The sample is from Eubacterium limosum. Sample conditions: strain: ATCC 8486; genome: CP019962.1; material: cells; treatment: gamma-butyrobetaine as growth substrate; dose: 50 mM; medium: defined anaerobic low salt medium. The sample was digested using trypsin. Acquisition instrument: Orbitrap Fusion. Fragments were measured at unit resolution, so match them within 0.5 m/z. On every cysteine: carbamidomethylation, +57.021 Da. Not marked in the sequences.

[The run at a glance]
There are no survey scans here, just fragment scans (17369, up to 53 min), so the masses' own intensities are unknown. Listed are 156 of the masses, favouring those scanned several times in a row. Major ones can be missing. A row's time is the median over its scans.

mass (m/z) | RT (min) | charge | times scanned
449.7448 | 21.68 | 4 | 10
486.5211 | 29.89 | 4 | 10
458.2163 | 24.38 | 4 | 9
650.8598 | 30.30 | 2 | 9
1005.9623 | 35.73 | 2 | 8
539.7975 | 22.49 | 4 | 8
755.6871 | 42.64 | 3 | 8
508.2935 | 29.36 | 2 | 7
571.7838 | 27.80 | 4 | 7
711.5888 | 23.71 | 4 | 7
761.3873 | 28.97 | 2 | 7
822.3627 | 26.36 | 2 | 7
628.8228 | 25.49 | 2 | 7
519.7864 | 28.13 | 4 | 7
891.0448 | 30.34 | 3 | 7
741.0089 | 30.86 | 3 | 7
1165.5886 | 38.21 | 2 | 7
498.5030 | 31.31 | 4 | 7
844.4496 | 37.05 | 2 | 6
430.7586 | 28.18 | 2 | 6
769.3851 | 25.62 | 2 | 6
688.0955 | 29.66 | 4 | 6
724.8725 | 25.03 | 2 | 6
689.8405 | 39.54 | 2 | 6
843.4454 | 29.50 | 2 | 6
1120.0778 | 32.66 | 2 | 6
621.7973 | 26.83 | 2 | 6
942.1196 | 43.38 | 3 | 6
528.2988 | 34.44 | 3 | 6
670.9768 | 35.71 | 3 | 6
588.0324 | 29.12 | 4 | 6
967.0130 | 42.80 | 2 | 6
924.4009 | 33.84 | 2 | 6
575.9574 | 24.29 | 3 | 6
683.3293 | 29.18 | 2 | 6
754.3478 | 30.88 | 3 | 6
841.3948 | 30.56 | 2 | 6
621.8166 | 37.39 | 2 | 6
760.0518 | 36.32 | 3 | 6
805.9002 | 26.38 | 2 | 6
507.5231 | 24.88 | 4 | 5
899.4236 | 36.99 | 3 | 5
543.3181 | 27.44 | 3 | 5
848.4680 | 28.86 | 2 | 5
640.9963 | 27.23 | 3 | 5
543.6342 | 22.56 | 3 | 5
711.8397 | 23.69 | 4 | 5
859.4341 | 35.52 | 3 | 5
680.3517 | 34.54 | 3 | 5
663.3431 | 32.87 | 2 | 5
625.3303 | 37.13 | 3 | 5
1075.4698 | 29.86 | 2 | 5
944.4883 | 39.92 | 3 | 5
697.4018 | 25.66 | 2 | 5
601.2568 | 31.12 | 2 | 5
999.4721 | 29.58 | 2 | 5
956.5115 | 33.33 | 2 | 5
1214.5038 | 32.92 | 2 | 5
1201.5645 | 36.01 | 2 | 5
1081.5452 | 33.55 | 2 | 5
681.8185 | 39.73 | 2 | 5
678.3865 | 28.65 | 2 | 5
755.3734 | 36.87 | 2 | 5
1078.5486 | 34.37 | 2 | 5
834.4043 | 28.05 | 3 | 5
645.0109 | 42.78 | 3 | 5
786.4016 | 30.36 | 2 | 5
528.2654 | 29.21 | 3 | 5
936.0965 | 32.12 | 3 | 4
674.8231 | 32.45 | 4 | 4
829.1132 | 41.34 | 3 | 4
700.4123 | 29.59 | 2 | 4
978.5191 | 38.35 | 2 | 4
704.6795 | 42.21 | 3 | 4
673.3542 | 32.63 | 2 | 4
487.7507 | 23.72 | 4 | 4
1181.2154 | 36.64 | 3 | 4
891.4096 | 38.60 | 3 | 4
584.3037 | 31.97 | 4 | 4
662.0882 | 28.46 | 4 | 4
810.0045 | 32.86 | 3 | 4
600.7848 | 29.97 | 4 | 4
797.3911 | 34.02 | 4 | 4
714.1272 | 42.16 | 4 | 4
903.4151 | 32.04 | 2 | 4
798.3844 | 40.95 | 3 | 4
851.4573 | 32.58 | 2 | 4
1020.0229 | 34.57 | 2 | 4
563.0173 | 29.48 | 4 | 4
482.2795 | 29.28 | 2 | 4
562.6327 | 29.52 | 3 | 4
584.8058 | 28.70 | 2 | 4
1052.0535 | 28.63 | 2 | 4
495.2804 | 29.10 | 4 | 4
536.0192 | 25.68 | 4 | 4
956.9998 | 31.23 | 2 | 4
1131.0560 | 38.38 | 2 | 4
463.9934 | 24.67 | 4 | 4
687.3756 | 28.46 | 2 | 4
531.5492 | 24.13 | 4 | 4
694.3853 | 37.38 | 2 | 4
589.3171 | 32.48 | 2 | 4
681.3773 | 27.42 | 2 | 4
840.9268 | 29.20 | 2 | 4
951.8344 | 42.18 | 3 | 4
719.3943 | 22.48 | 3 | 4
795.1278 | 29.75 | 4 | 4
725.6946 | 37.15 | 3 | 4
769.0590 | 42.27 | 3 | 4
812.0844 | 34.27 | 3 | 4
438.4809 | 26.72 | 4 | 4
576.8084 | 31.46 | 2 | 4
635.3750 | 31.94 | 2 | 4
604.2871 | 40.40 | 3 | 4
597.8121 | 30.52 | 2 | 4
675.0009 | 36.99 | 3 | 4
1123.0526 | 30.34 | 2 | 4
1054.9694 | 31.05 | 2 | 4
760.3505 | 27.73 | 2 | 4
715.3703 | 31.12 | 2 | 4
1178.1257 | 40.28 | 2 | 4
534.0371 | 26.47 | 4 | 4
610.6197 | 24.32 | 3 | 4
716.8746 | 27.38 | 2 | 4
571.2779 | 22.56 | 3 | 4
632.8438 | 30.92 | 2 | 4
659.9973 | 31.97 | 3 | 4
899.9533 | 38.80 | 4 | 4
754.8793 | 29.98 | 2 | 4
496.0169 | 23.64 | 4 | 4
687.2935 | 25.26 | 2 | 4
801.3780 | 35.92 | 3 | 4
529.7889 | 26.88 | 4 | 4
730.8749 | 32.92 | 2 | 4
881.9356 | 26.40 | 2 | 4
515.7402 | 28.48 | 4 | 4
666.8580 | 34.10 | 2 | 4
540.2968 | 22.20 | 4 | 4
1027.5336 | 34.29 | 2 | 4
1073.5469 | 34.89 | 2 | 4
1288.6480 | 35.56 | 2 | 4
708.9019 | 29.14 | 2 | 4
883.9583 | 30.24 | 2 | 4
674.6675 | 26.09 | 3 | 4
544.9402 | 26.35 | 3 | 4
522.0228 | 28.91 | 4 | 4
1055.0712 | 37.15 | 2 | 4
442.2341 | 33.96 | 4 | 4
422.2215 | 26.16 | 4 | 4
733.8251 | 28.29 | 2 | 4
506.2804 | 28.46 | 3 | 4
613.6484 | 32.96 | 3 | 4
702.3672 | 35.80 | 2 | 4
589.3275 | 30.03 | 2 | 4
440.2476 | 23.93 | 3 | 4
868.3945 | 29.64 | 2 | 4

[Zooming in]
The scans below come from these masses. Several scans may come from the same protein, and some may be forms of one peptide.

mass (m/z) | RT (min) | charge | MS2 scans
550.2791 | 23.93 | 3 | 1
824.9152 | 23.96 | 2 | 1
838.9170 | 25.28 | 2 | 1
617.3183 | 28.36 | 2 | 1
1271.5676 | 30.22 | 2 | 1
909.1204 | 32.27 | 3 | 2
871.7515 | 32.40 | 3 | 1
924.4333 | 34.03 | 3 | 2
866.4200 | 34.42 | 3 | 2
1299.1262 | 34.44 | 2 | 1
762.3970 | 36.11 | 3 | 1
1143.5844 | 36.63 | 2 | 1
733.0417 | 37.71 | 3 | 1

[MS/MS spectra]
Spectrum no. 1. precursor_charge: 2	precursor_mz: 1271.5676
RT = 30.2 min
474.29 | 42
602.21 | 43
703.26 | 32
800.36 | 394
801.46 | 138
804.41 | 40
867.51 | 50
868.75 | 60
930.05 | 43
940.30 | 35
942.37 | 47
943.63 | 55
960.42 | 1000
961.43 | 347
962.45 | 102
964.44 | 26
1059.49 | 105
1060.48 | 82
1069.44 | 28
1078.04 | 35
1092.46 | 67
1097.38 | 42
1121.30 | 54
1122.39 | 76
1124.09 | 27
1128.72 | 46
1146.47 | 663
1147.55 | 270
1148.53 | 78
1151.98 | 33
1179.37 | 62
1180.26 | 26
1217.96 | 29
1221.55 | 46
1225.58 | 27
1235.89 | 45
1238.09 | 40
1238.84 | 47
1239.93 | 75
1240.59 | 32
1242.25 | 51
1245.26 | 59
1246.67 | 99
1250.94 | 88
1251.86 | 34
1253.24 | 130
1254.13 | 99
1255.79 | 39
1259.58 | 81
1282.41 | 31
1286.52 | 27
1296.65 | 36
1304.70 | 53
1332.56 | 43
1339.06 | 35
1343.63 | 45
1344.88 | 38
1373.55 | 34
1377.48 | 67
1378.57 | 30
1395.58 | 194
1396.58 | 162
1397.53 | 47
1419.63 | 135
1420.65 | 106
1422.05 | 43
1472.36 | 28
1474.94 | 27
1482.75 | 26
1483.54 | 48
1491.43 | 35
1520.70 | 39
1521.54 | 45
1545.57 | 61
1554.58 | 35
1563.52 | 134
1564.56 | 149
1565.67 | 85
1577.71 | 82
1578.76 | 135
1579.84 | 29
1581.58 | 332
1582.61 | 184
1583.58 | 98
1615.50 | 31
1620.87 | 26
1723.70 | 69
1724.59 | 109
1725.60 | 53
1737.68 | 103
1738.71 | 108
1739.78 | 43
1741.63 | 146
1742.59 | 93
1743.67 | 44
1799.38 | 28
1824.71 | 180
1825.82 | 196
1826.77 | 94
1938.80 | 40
Putative peptide: unidentified

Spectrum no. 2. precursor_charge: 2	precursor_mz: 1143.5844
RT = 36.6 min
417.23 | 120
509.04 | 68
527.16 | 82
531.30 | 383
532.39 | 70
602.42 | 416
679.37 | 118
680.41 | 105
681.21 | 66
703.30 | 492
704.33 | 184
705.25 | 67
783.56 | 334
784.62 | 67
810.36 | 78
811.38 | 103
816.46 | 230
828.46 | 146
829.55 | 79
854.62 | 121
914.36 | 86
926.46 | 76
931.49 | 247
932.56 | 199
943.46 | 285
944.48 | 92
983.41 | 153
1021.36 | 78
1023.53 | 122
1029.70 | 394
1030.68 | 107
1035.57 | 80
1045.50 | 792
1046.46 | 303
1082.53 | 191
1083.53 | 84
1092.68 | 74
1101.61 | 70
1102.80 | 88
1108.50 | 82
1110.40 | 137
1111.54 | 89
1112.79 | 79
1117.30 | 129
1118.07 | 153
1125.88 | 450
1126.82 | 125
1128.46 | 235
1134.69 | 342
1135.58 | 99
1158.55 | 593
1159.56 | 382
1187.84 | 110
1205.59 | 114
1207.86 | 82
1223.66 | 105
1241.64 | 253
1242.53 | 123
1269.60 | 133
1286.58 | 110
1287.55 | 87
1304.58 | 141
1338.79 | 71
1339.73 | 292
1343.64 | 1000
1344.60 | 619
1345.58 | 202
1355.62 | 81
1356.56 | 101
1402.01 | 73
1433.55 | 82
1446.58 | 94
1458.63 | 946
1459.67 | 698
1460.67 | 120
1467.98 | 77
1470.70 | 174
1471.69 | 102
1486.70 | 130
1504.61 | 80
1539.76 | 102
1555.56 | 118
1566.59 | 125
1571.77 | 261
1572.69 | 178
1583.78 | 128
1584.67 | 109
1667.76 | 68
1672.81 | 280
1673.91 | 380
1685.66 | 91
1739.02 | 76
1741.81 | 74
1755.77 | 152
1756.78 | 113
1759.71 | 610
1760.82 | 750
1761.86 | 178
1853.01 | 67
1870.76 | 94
Putative peptide: IN(+0.98)GQISTLDGQINDLTANLER
Match confidence: 90%
Runners-up: none in contention
Protein: Uncharacterized protein (B2M23_14150, A0AAC9QVZ1)
Fragment matches: 417.23 y(3) | 527.16 b(5) | 531.30 y(4) | 532.39 y(4) iso1 | 602.42 y(5) | 703.30 y(6) | 704.33 y(6) iso1 | 810.36 b(8)-H2O | 811.38 b(8)-NH3 | 816.46 y(7) | 828.46 b(8) | 829.55 b(8) iso1 | 926.46 b(9)-NH3 | 931.49 y(8) | 943.46 b(9) | 944.48 b(9) iso1 | 983.41 b(10)-NH3 | 1029.70 y(19)^2 | 1045.50 y(9) | 1046.46 y(9) iso1 | 1128.46 b(11) | 1134.69 precursor-H2O^2 | 1158.55 y(10) | 1159.56 y(10) iso1 | 1223.66 b(12)-H2O | 1241.64 b(12) | 1242.53 b(12) iso1 | 1269.60 y(11)-NH3 | 1286.58 y(11) | 1287.55 y(11) iso1 | 1343.64 y(12) | 1344.60 y(12) iso1 | 1355.62 b(13) | 1458.63 y(13) | 1459.67 y(13) iso1 | 1470.70 b(14) | 1471.69 b(14) iso1 | 1571.77 y(14) | 1572.69 y(14) iso1 | 1583.78 b(15) | 1584.67 b(15) iso1 | 1667.76 b(16)-NH3 | 1672.81 y(15) | 1741.81 y(16)-H2O | 1755.77 b(17) | 1756.78 b(17) iso1 | 1759.71 y(16) | 1760.82 y(16) iso1

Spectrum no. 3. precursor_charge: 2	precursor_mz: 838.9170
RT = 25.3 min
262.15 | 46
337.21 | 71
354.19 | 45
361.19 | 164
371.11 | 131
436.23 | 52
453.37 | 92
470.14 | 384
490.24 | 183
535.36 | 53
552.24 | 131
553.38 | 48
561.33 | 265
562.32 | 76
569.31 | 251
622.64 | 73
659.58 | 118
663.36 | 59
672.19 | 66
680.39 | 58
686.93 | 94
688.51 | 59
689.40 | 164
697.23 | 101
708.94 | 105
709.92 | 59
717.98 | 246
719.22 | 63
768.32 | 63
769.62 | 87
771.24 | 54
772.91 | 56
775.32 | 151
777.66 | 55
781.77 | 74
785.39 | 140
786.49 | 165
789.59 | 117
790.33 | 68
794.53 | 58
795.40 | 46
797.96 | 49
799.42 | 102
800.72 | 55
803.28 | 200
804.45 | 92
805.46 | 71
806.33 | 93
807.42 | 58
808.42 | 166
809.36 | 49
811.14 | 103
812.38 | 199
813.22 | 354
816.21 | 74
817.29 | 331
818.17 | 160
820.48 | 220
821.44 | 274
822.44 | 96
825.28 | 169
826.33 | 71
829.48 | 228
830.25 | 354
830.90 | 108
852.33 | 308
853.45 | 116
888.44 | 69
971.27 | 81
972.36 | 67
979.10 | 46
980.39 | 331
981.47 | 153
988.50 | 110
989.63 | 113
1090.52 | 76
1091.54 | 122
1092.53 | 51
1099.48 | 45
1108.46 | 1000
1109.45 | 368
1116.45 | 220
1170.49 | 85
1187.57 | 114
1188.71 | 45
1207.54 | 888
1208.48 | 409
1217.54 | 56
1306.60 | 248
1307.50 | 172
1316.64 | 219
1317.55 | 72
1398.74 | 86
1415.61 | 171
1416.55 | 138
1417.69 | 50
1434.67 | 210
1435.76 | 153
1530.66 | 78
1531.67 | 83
Putative peptide: NQQVVQQYQAEVDK
Match confidence: 99%
Runners-up: none in contention
Protein: Uncharacterized protein (B2M23_14150, A0AAC9QVZ1)
Fragment matches: 262.15 y(2) | 354.19 b(3)-NH3 | 361.19 y(3) | 371.11 b(3) | 470.14 b(4) | 490.24 y(4) | 552.24 b(5)-NH3 | 553.38 b(5)-NH3 iso1 | 561.33 y(5) | 562.32 y(5) iso1 | 569.31 b(5) | 672.19 y(6)-NH3 | 680.39 b(6)-NH3 | 689.40 y(6) | 697.23 b(6) | 717.98 y(12)^2 | 781.77 y(13)^2 | 808.42 b(7)-NH3 | 809.36 b(7)-NH3 iso1 | 825.28 b(7) | 826.33 b(7) iso1 | 830.25 precursor-H2O^2 | 852.33 y(7) | 853.45 y(7) iso1 | 980.39 y(8) | 981.47 y(8) iso1 | 988.50 b(8) | 1090.52 y(9)-H2O | 1099.48 b(9)-NH3 | 1108.46 y(9) | 1109.45 y(9) iso1 | 1116.45 b(9) | 1170.49 b(10)-NH3 | 1187.57 b(10) | 1188.71 b(10) iso1 | 1207.54 y(10) | 1208.48 y(10) iso1 | 1306.60 y(11) | 1307.50 y(11) iso1 | 1316.64 b(11) | 1317.55 b(11) iso1 | 1415.61 b(12) | 1416.55 b(12) iso1 | 1434.67 y(12) | 1435.76 y(12) iso1 | 1530.66 b(13) | 1531.67 b(13) iso1

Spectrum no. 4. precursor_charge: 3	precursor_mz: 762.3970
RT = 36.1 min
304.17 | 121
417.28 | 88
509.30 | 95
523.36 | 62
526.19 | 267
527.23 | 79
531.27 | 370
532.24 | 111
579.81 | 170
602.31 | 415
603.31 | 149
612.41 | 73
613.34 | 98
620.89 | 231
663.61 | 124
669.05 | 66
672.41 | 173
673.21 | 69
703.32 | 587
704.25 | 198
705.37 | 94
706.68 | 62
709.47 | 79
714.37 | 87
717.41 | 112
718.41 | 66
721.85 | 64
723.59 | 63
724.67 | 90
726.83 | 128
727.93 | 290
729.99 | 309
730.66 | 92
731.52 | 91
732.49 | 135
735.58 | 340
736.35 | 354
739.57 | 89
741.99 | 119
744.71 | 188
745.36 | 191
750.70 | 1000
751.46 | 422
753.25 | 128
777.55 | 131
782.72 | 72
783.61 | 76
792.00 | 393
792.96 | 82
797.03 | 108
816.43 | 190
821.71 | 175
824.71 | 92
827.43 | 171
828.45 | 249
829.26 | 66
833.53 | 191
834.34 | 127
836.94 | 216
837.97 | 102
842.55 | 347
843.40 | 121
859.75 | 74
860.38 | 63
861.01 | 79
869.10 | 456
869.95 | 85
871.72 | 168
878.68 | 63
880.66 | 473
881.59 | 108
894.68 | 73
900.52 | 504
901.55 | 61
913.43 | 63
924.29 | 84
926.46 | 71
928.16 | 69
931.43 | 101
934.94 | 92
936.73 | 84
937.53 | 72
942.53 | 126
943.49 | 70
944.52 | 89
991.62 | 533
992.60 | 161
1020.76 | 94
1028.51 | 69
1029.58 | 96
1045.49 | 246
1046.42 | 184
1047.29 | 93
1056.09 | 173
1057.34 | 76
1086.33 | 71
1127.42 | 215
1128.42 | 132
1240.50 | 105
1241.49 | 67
Relative to scan 2, this peptide measures about 0.99 Da lighter. Recurring here: that scan's y(3), y(4), y(5), y(6), y(7), y(8), y(9) and y(19)^2.
Putative peptide: INGQISTLDGQINDLTANLER
Match confidence: 99%
Runners-up: none in contention
Protein: Uncharacterized protein (B2M23_14150, A0AAC9QVZ1)
Fragment matches: 304.17 y(2) | 417.28 y(3) | 523.36 y(9)^2 | 526.19 b(5) | 527.23 b(5) iso1 | 531.27 y(4) | 532.24 y(4) iso1 | 579.81 y(10)^2 | 602.31 y(5) | 603.31 y(5) iso1 | 613.34 b(6) | 620.89 b(12)^2 | 672.41 y(12)^2 | 703.32 y(6) | 704.25 y(6) iso1 | 714.37 b(7) | 729.99 y(13)^2 | 735.58 b(14)^2 | 792.00 b(15)^2 | 816.43 y(7) | 827.43 b(8) | 833.53 b(16)-H2O^2 | 836.94 y(15)^2 | 842.55 b(16)^2 | 869.10 b(17)-H2O^2 | 880.66 y(16)^2 | 913.43 y(8)-H2O | 931.43 y(8) | 934.94 b(18)^2 | 942.53 b(9) | 943.49 b(9) iso1 | 991.62 b(19)^2 | 1028.51 y(9)-NH3 | 1029.58 y(19)^2 | 1045.49 y(9) | 1046.42 y(9) iso1 | 1056.09 b(20)^2

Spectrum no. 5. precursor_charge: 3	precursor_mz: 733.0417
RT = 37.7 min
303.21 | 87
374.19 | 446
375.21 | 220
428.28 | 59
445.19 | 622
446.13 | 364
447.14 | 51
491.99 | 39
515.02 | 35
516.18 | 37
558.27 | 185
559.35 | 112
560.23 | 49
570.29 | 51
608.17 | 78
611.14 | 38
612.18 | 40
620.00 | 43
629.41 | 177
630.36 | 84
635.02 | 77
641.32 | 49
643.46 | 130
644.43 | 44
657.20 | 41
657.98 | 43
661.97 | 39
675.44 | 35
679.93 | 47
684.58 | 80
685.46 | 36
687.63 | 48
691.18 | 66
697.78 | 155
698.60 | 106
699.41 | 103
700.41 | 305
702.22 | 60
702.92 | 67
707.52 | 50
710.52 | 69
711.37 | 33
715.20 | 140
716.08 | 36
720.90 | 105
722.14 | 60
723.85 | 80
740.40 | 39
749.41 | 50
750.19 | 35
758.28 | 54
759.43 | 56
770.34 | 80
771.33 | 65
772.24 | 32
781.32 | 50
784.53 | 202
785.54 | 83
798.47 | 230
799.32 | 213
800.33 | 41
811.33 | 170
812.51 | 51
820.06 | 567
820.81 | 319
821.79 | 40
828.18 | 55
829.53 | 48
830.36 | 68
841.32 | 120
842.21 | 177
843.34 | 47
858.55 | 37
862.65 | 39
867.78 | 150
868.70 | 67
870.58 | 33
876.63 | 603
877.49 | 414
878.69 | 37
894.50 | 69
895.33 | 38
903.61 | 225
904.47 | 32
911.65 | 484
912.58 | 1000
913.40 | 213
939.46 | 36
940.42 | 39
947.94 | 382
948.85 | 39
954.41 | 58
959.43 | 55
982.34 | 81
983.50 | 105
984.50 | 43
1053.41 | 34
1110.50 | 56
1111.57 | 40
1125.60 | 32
Putative peptide: QADAELAVIAQQ(+0.98)EAEALAAQR
Match confidence: 45%
Runners-up: QADAELAVIAQ(+0.98)QEAEALAAQR 35%
Protein: Uncharacterized protein (B2M23_14150, A0AAC9QVZ1), if the peptide is right
Fragment matches, assuming the first: 303.21 y(2) | 374.19 y(3) | 445.19 y(4) | 558.27 y(5) | 629.41 y(6) | 630.36 y(6) iso1 | 700.41 y(13)^2 | 798.47 b(8) | 811.33 b(16)-H2O^2 or y(8)-H2O | 820.81 b(16)^2 | 829.53 y(8) | 842.21 y(16)^2 | 903.61 b(18)-H2O^2 | 911.65 b(9) | 912.58 b(18)^2 | 947.94 b(19)^2 | 982.34 b(10) | 1110.50 b(11) | 1111.57 b(11) iso1

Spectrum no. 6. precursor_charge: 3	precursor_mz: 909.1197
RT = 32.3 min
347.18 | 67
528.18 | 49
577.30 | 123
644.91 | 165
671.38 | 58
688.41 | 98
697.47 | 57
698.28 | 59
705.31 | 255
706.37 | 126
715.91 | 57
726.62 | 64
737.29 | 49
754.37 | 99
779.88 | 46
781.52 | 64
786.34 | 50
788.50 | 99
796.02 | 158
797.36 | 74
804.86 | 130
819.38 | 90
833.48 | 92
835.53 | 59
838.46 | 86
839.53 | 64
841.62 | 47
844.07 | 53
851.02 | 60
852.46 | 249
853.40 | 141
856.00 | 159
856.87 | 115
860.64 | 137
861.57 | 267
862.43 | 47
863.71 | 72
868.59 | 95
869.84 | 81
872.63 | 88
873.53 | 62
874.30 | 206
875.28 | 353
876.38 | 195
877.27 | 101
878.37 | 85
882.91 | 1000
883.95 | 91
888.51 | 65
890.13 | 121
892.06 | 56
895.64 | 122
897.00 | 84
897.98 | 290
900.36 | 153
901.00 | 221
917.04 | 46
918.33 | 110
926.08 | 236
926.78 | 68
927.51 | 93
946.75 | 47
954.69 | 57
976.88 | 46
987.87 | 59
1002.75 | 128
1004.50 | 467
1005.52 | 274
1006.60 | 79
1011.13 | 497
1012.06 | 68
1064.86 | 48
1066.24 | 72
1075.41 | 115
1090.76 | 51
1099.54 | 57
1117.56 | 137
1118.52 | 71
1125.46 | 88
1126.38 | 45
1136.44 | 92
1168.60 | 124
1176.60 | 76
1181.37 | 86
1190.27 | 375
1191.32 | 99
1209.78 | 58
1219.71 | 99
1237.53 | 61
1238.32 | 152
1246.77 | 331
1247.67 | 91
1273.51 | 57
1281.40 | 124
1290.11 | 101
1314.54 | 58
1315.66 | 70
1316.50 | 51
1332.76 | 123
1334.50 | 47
Putative peptide: KEAAQYQVDMTQNTIEGIQTEISK
Match confidence: 99%
Runners-up: none in contention
Protein: Uncharacterized protein (B2M23_14150, A0AAC9QVZ1)
Fragment matches: 347.18 y(3) | 528.18 b(5) | 577.30 y(5) | 688.41 b(12)-H2O^2 or y(6)-NH3 | 697.47 b(12)^2 | 705.31 y(6) | 706.37 y(6) iso1 | 754.37 b(13)^2 | 781.52 y(14)^2 | 796.02 b(14)-H2O^2 | 804.86 b(14)^2 | 819.38 b(7) | 852.46 b(15)-H2O^2 | 861.57 b(15)^2 | 875.28 y(8) | 876.38 y(8) iso1 | 900.36 b(8)-H2O | 918.33 b(8) | 926.08 b(16)^2 | 1004.50 y(9) | 1005.52 y(9) iso1 | 1011.13 b(18)^2 | 1075.41 b(19)^2 | 1117.56 y(10) | 1118.52 y(10) iso1 | 1125.46 b(20)^2 | 1190.27 b(21)^2 | 1246.77 b(22)^2 | 1290.11 b(23)^2 or y(23)-H2O^2 | 1332.76 y(12)

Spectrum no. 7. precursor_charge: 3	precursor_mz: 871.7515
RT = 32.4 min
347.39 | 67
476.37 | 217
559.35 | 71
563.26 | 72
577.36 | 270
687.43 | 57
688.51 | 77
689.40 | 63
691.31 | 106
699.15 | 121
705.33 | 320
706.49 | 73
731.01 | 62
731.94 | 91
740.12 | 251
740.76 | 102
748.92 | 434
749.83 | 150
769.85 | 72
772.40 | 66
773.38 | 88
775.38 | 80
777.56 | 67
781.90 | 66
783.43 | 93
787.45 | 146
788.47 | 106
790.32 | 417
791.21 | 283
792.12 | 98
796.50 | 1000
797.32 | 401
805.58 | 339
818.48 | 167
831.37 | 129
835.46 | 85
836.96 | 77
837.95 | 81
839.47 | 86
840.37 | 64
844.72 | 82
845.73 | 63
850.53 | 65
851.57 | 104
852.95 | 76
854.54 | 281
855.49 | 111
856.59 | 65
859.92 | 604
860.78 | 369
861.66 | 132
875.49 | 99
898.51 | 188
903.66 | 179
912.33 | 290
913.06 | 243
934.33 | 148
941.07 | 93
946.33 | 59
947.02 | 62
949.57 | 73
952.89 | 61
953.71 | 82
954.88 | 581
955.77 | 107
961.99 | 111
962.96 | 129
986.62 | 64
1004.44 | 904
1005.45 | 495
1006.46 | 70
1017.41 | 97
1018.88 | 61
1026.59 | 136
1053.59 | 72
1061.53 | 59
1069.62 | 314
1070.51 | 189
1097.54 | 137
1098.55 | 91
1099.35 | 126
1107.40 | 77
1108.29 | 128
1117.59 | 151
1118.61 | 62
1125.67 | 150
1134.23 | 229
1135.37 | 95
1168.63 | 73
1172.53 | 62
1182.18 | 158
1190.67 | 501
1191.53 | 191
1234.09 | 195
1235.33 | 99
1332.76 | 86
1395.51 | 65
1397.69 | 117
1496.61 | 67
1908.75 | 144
Against scan 6, the neutral mass is about 112.10 Da lighter. The peaks in common include scan 6's y(3), y(5), y(6), y(8), y(9), y(10), y(12) and y(14)^2. Moved by the same mass, divided by the ion's charge: scan 6's b(14)^2 to 748.92 (b(13)^2 here), b(15)^2 to 805.58 (b(14)^2 here), b(18)^2 to 954.88 (b(17)^2 here), b(19)^2 to 1018.88 (b(18)^2 here), b(20)^2 to 1069.62 (b(19)^2 here).
Putative peptide: EAAQYQVDM(+15.99)TQNTIEGIQTEISK
Match confidence: 99%
Runners-up: none in contention
Protein: Uncharacterized protein (B2M23_14150, A0AAC9QVZ1)
Fragment matches: 347.39 y(3) | 476.37 y(4) | 563.26 b(5) | 577.36 y(5) | 687.43 y(6)-H2O | 691.31 b(6) | 705.33 y(6) | 706.49 y(6) iso1 | 731.01 y(13)^2 | 748.92 b(13)^2 | 773.38 b(7)-NH3 or y(14)-NH3^2 | 781.90 y(14)^2 | 790.32 b(7) | 796.50 b(14)-H2O^2 | 805.58 b(14)^2 | 818.48 y(7) | 875.49 y(8) | 898.51 b(16)^2 | 912.33 y(16)^2 | 952.89 y(17)-H2O^2 | 954.88 b(17)^2 | 961.99 y(17)^2 | 986.62 y(9)-H2O | 1004.44 y(9) | 1005.45 y(9) iso1 | 1018.88 b(18)^2 | 1069.62 b(19)^2 | 1107.40 y(19)^2 | 1117.59 y(10) | 1118.61 y(10) iso1 | 1134.23 b(20)^2 | 1190.67 b(21)^2 | 1332.76 y(12) | 1395.51 b(12) | 1496.61 b(13) | 1908.75 b(17)

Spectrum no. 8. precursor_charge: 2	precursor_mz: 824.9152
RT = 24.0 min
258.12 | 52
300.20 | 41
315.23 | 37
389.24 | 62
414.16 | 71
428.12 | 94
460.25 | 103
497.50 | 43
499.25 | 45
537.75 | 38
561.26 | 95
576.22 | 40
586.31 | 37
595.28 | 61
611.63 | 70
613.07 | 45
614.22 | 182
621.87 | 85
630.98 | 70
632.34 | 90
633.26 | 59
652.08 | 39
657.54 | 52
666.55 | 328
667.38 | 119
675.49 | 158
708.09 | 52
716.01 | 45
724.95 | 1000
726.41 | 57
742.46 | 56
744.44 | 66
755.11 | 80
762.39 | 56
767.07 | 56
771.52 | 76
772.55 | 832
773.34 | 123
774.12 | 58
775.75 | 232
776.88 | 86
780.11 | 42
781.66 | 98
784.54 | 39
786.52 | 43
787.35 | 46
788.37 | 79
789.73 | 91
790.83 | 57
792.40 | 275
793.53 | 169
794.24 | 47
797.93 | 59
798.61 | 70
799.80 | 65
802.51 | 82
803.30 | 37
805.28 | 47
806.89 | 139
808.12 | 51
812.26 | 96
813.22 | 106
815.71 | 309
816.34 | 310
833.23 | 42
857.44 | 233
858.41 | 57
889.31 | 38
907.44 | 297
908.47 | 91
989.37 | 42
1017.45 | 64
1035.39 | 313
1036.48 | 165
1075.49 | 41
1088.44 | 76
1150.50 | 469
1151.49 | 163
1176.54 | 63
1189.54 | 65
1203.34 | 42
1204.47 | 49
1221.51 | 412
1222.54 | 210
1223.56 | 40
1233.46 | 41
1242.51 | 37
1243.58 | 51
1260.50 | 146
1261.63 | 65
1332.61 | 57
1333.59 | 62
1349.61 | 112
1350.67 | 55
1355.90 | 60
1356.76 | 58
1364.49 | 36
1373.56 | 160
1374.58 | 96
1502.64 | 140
Putative peptide: SIVQADKDCATALEK
Match confidence: 99%
Runners-up: none in contention
Protein: Uncharacterized protein (B2M23_14150, A0AAC9QVZ1)
Fragment matches: 258.12 y(2)-H2O | 300.20 b(3) | 389.24 y(3) | 428.12 b(4) | 460.25 y(4) | 499.25 b(5) | 561.26 y(5) | 614.22 b(6) | 632.34 y(6) | 675.49 y(12)^2 | 724.95 y(13)^2 | 742.46 b(7) | 772.55 y(14)-H2O^2 | 781.66 y(14)^2 | 792.40 y(7) | 793.53 y(7) iso1 | 815.71 precursor-H2O^2 | 857.44 b(8) | 858.41 b(8) iso1 | 889.31 y(8)-H2O | 907.44 y(8) | 908.47 y(8) iso1 | 989.37 a(9) | 1035.39 y(9) | 1036.48 y(9) iso1 | 1088.44 b(10) | 1150.50 y(10) | 1151.49 y(10) iso1 | 1189.54 b(11) | 1204.47 y(11)-NH3 | 1221.51 y(11) | 1222.54 y(11) iso1 | 1242.51 b(12)-H2O | 1243.58 b(12)-NH3 | 1260.50 b(12) | 1261.63 b(12) iso1 | 1332.61 y(12)-NH3 | 1349.61 y(12) | 1350.67 y(12) iso1 | 1373.56 b(13) | 1374.58 b(13) iso1 | 1502.64 b(14)

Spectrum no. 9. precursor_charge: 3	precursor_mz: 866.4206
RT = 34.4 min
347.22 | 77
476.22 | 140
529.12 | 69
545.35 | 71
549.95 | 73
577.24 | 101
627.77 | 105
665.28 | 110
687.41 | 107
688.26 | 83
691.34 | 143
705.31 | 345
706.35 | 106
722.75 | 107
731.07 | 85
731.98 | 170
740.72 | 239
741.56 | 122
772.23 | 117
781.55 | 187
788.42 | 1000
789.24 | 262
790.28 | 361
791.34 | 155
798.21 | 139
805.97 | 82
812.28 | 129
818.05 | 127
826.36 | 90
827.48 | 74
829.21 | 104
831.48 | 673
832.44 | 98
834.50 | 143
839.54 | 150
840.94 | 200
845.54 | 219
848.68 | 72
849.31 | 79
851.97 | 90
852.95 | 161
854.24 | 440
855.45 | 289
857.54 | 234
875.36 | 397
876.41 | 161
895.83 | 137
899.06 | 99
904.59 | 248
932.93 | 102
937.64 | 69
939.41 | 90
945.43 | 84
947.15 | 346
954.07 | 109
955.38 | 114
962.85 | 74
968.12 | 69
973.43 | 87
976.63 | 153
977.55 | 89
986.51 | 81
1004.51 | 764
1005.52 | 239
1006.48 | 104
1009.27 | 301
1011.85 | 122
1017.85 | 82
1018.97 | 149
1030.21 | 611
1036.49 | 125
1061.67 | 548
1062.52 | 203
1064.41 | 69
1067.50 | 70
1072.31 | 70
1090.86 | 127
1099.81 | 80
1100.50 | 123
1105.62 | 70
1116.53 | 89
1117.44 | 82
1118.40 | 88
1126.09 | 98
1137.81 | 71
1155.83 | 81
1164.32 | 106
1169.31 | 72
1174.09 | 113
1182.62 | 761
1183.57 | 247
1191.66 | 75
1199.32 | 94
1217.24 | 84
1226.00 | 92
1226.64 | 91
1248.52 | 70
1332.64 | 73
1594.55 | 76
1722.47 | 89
Relative to scan 7, this peptide measures about 15.99 Da lighter. The peaks in common include scan 7's y(4), y(5), y(6), y(8), y(9), y(12), y(13)^2 and y(14)^2. Shifted by that mass, divided by the ion's charge: scan 7's b(13)^2 to 740.72, b(17)^2 to 947.15, b(19)^2 to 1061.67, b(20)^2 to 1126.09, b(21)^2 to 1182.62.
Putative peptide: EAAQYQVDMTQNTIEGIQTEISK
Match confidence: 99%
Runners-up: none in contention
Protein: Uncharacterized protein (B2M23_14150, A0AAC9QVZ1)
Fragment matches: 347.22 y(3) | 476.22 y(4) | 545.35 b(5)-H2O | 577.24 y(5) | 691.34 b(6) | 705.31 y(6) | 706.35 y(6) iso1 | 731.07 y(13)^2 | 731.98 b(13)-H2O^2 | 740.72 b(13)^2 | 772.23 b(7)-H2O or y(14)-H2O^2 | 781.55 y(14)^2 | 788.42 b(14)-H2O^2 | 790.28 b(7) | 791.34 b(7) iso1 | 852.95 b(15)-H2O^2 | 875.36 y(8) | 876.41 y(8) iso1 | 904.59 y(16)^2 | 947.15 b(17)^2 | 954.07 y(17)^2 | 986.51 y(9)-H2O | 1004.51 y(9) | 1005.52 y(9) iso1 | 1017.85 y(18)^2 | 1036.49 b(9) | 1061.67 b(19)^2 | 1099.81 y(19)^2 | 1100.50 y(10)-NH3 | 1126.09 b(20)^2 | 1182.62 b(21)^2 | 1199.32 y(21)^2 | 1217.24 b(22)-H2O^2 | 1248.52 b(11)-NH3 | 1332.64 y(12)

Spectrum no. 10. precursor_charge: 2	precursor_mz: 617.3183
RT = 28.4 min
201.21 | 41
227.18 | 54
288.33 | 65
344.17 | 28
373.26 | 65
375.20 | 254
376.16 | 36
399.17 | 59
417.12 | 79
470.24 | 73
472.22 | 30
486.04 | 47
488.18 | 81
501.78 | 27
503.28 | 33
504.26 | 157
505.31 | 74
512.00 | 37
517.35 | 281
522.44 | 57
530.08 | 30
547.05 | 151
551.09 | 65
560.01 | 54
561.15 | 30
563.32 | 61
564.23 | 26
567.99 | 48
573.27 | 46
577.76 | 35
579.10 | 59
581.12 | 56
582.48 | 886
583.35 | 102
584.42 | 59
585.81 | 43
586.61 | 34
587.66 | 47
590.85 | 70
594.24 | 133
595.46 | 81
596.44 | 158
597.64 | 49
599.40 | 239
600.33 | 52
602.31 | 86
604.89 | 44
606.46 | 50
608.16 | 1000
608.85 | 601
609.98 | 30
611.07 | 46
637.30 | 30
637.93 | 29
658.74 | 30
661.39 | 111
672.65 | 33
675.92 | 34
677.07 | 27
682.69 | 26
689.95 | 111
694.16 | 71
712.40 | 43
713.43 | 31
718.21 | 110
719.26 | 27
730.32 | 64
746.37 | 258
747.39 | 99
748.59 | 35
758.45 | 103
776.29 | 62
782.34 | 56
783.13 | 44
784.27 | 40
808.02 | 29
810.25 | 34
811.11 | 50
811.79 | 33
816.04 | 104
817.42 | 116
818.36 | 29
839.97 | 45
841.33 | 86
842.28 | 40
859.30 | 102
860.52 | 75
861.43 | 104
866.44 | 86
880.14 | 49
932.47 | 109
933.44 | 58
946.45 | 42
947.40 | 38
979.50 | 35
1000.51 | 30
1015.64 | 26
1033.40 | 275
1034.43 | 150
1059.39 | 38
Putative peptide: SLTDAEIESIR
Match confidence: 99%
Runners-up: none in contention
Protein: Gamma carbonic anhydrase family protein (B2M23_01165, A0AAC9W1P1)
Fragment matches: 288.33 y(2) | 375.20 y(3) | 376.16 y(3) iso1 | 399.17 b(4)-H2O | 417.12 b(4) | 470.24 b(5)-H2O | 488.18 b(5) | 504.26 y(4) | 517.35 y(9)^2 | 608.16 precursor-H2O^2 | 712.40 b(7)-H2O | 730.32 b(7) | 746.37 y(6) | 747.39 y(6) iso1 | 817.42 y(7) | 818.36 y(7) iso1 | 841.33 b(8)-H2O | 842.28 b(8)-H2O iso1 | 859.30 b(8) | 932.47 y(8) | 933.44 y(8) iso1 | 946.45 b(9) | 1033.40 y(9) | 1034.43 y(9) iso1

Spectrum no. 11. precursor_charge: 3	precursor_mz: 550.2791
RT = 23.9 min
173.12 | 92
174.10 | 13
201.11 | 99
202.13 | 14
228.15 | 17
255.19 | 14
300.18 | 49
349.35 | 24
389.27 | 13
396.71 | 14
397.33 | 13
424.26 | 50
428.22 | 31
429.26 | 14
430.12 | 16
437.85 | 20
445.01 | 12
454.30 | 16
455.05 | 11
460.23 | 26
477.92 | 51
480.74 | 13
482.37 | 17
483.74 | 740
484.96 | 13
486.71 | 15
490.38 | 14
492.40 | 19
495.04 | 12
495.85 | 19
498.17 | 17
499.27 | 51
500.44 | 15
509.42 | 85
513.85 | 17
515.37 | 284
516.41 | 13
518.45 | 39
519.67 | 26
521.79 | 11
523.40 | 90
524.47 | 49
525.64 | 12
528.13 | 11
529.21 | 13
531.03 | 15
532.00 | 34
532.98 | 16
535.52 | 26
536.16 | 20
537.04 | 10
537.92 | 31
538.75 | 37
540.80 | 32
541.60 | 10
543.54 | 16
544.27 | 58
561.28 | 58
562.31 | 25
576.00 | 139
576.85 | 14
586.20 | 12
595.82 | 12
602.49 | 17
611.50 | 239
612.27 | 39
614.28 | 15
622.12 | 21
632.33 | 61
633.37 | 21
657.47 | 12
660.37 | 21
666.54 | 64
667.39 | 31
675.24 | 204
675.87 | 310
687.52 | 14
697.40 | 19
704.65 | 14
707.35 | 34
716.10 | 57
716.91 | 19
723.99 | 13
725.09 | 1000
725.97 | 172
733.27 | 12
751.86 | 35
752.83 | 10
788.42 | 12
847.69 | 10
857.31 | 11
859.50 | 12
Same neutral mass as scan 8, in a different charge state and at about the same time. Recurring here: scan 8's b(3), b(4), b(5), y(4), y(5), y(6), y(12)^2 and y(13)^2.
Putative peptide: SIVQADKDCATALEK
Match confidence: 99%
Runners-up: none in contention
Protein: Uncharacterized protein (B2M23_14150, A0AAC9QVZ1)
Fragment matches: 173.12 a(2) | 201.11 b(2) | 300.18 b(3) | 428.22 b(4) | 460.23 y(4) | 483.74 y(13)^3 | 499.27 b(5) | 500.44 b(5) iso1 | 509.42 b(9)^2 or y(9)-H2O^2 | 515.37 y(14)-H2O^3 | 518.45 y(9)^2 | 561.28 y(5) | 562.31 y(5) iso1 | 576.00 y(10)^2 | 611.50 y(11)^2 | 632.33 y(6) | 633.37 y(6) iso1 | 675.24 y(12)^2 | 725.09 y(13)^2 | 751.86 b(14)^2

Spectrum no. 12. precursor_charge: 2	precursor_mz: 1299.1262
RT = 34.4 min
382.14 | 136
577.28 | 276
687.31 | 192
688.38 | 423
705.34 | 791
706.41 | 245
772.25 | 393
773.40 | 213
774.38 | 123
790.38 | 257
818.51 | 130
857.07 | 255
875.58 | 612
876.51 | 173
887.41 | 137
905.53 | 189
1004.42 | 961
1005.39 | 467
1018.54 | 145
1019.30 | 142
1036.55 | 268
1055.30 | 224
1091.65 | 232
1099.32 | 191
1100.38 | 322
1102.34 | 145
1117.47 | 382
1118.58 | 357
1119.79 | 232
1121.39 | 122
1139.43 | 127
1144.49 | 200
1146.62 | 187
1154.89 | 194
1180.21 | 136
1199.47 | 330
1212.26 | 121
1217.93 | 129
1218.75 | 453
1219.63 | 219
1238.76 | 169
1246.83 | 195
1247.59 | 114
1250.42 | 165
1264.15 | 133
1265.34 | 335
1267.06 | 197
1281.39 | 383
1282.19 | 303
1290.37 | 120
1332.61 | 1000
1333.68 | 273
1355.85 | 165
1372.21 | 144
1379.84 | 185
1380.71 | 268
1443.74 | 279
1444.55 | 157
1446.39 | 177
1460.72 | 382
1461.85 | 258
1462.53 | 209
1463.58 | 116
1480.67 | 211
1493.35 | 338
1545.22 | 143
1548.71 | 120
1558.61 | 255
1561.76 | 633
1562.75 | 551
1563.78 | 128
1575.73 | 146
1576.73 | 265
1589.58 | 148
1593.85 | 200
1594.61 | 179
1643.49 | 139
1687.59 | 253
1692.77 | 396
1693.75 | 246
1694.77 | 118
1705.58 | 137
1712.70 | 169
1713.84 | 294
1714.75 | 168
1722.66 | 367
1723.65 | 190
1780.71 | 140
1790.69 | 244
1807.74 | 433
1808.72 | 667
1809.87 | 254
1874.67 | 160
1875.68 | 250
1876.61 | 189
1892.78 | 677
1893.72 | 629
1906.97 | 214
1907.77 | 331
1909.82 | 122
Same neutral mass as scan 9, at another charge and at about the same time. Recurring here: scan 9's b(7), y(5), y(6), y(8), y(9), y(12) and y(21)^2.
Putative peptide: EAAQYQVDMTQNTIEGIQTEISK
Match confidence: 99%
Runners-up: none in contention
Protein: Uncharacterized protein (B2M23_14150, A0AAC9QVZ1)
Fragment matches: 382.14 b(4)-H2O | 577.28 y(5) | 687.31 y(6)-H2O | 705.34 y(6) | 706.41 y(6) iso1 | 772.25 b(7)-H2O | 773.40 b(7)-H2O iso1 | 790.38 b(7) | 818.51 y(7) | 875.58 y(8) | 876.51 y(8) iso1 | 887.41 b(8)-H2O | 1004.42 y(9) | 1005.39 y(9) iso1 | 1117.47 y(10) | 1199.47 y(21)^2 | 1218.75 y(11) | 1219.63 y(11) iso1 | 1265.34 b(11) | 1332.61 y(12) | 1333.68 y(12) iso1 | 1460.72 y(13) | 1461.85 y(13) iso1 | 1462.53 b(13)-H2O | 1480.67 b(13) | 1561.76 y(14) | 1562.75 y(14) iso1 | 1575.73 b(14)-H2O | 1692.77 y(15) | 1693.75 y(15) iso1 | 1705.58 b(15)-NH3 | 1722.66 b(15) | 1723.65 b(15) iso1 | 1807.74 y(16) | 1875.68 b(17)-NH3 | 1876.61 b(17)-NH3 iso1 | 1892.78 b(17) | 1893.72 b(17) iso1 | 1906.97 y(17)

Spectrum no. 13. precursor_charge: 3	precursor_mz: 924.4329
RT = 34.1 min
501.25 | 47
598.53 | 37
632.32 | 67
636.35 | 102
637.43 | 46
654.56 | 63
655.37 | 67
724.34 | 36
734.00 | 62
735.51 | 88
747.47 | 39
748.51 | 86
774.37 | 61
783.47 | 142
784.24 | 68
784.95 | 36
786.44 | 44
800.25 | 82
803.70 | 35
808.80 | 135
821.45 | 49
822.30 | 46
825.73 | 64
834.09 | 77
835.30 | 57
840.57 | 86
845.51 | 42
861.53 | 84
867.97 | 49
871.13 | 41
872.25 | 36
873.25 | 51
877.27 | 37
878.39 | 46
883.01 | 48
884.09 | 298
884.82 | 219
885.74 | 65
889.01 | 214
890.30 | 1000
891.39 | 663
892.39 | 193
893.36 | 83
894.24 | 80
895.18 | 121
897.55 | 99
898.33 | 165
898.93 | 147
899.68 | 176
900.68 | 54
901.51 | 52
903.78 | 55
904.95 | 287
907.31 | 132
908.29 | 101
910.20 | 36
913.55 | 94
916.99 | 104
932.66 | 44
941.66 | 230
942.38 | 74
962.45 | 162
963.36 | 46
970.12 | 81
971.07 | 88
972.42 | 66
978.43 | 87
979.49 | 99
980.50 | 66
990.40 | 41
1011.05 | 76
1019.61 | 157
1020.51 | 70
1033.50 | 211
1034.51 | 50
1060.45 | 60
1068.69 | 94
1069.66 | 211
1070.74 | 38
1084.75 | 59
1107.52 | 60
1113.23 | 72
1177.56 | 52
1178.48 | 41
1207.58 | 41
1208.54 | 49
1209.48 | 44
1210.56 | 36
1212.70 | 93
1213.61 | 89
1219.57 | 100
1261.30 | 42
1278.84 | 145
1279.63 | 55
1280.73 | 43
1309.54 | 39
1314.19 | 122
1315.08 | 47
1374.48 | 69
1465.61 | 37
Putative peptide: no peptide assigned

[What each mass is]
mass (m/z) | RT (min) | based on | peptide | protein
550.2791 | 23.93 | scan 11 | SIVQADKDCATALEK | Uncharacterized protein (A0AAC9QVZ1)
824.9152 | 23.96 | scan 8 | SIVQADKDCATALEK | Uncharacterized protein (A0AAC9QVZ1)
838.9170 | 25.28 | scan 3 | NQQVVQQYQAEVDK | Uncharacterized protein (A0AAC9QVZ1)
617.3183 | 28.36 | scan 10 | SLTDAEIESIR | Gamma carbonic anhydrase family protein (A0AAC9W1P1)
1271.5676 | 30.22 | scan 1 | unassigned | -
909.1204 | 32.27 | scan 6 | KEAAQYQVDMTQNTIEGIQTEISK | Uncharacterized protein (A0AAC9QVZ1)
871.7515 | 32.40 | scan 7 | EAAQYQVDM(+15.99)TQNTIEGIQTEISK | Uncharacterized protein (A0AAC9QVZ1)
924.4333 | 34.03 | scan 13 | unassigned | -
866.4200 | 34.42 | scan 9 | EAAQYQVDMTQNTIEGIQTEISK | Uncharacterized protein (A0AAC9QVZ1)
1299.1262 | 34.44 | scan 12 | EAAQYQVDMTQNTIEGIQTEISK | Uncharacterized protein (A0AAC9QVZ1)
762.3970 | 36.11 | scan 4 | INGQISTLDGQINDLTANLER | Uncharacterized protein (A0AAC9QVZ1)
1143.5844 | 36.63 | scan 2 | IN(+0.98)GQISTLDGQINDLTANLER | Uncharacterized protein (A0AAC9QVZ1)
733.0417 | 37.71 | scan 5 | QADAELAVIAQQ(+0.98)EAEALAAQR (only a guess) | Uncharacterized protein (A0AAC9QVZ1), if the peptide is right

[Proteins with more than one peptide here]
- Scans 2, 3, 4, 6, 7, 8, 9, 11 and 12: 5 peptides of Uncharacterized protein (B2M23_14150, A0AAC9QVZ1). These scans cover residues 41-64, 72-92, 148-162 and 209-222 of its 417 residues. Scan 5 may belong here too.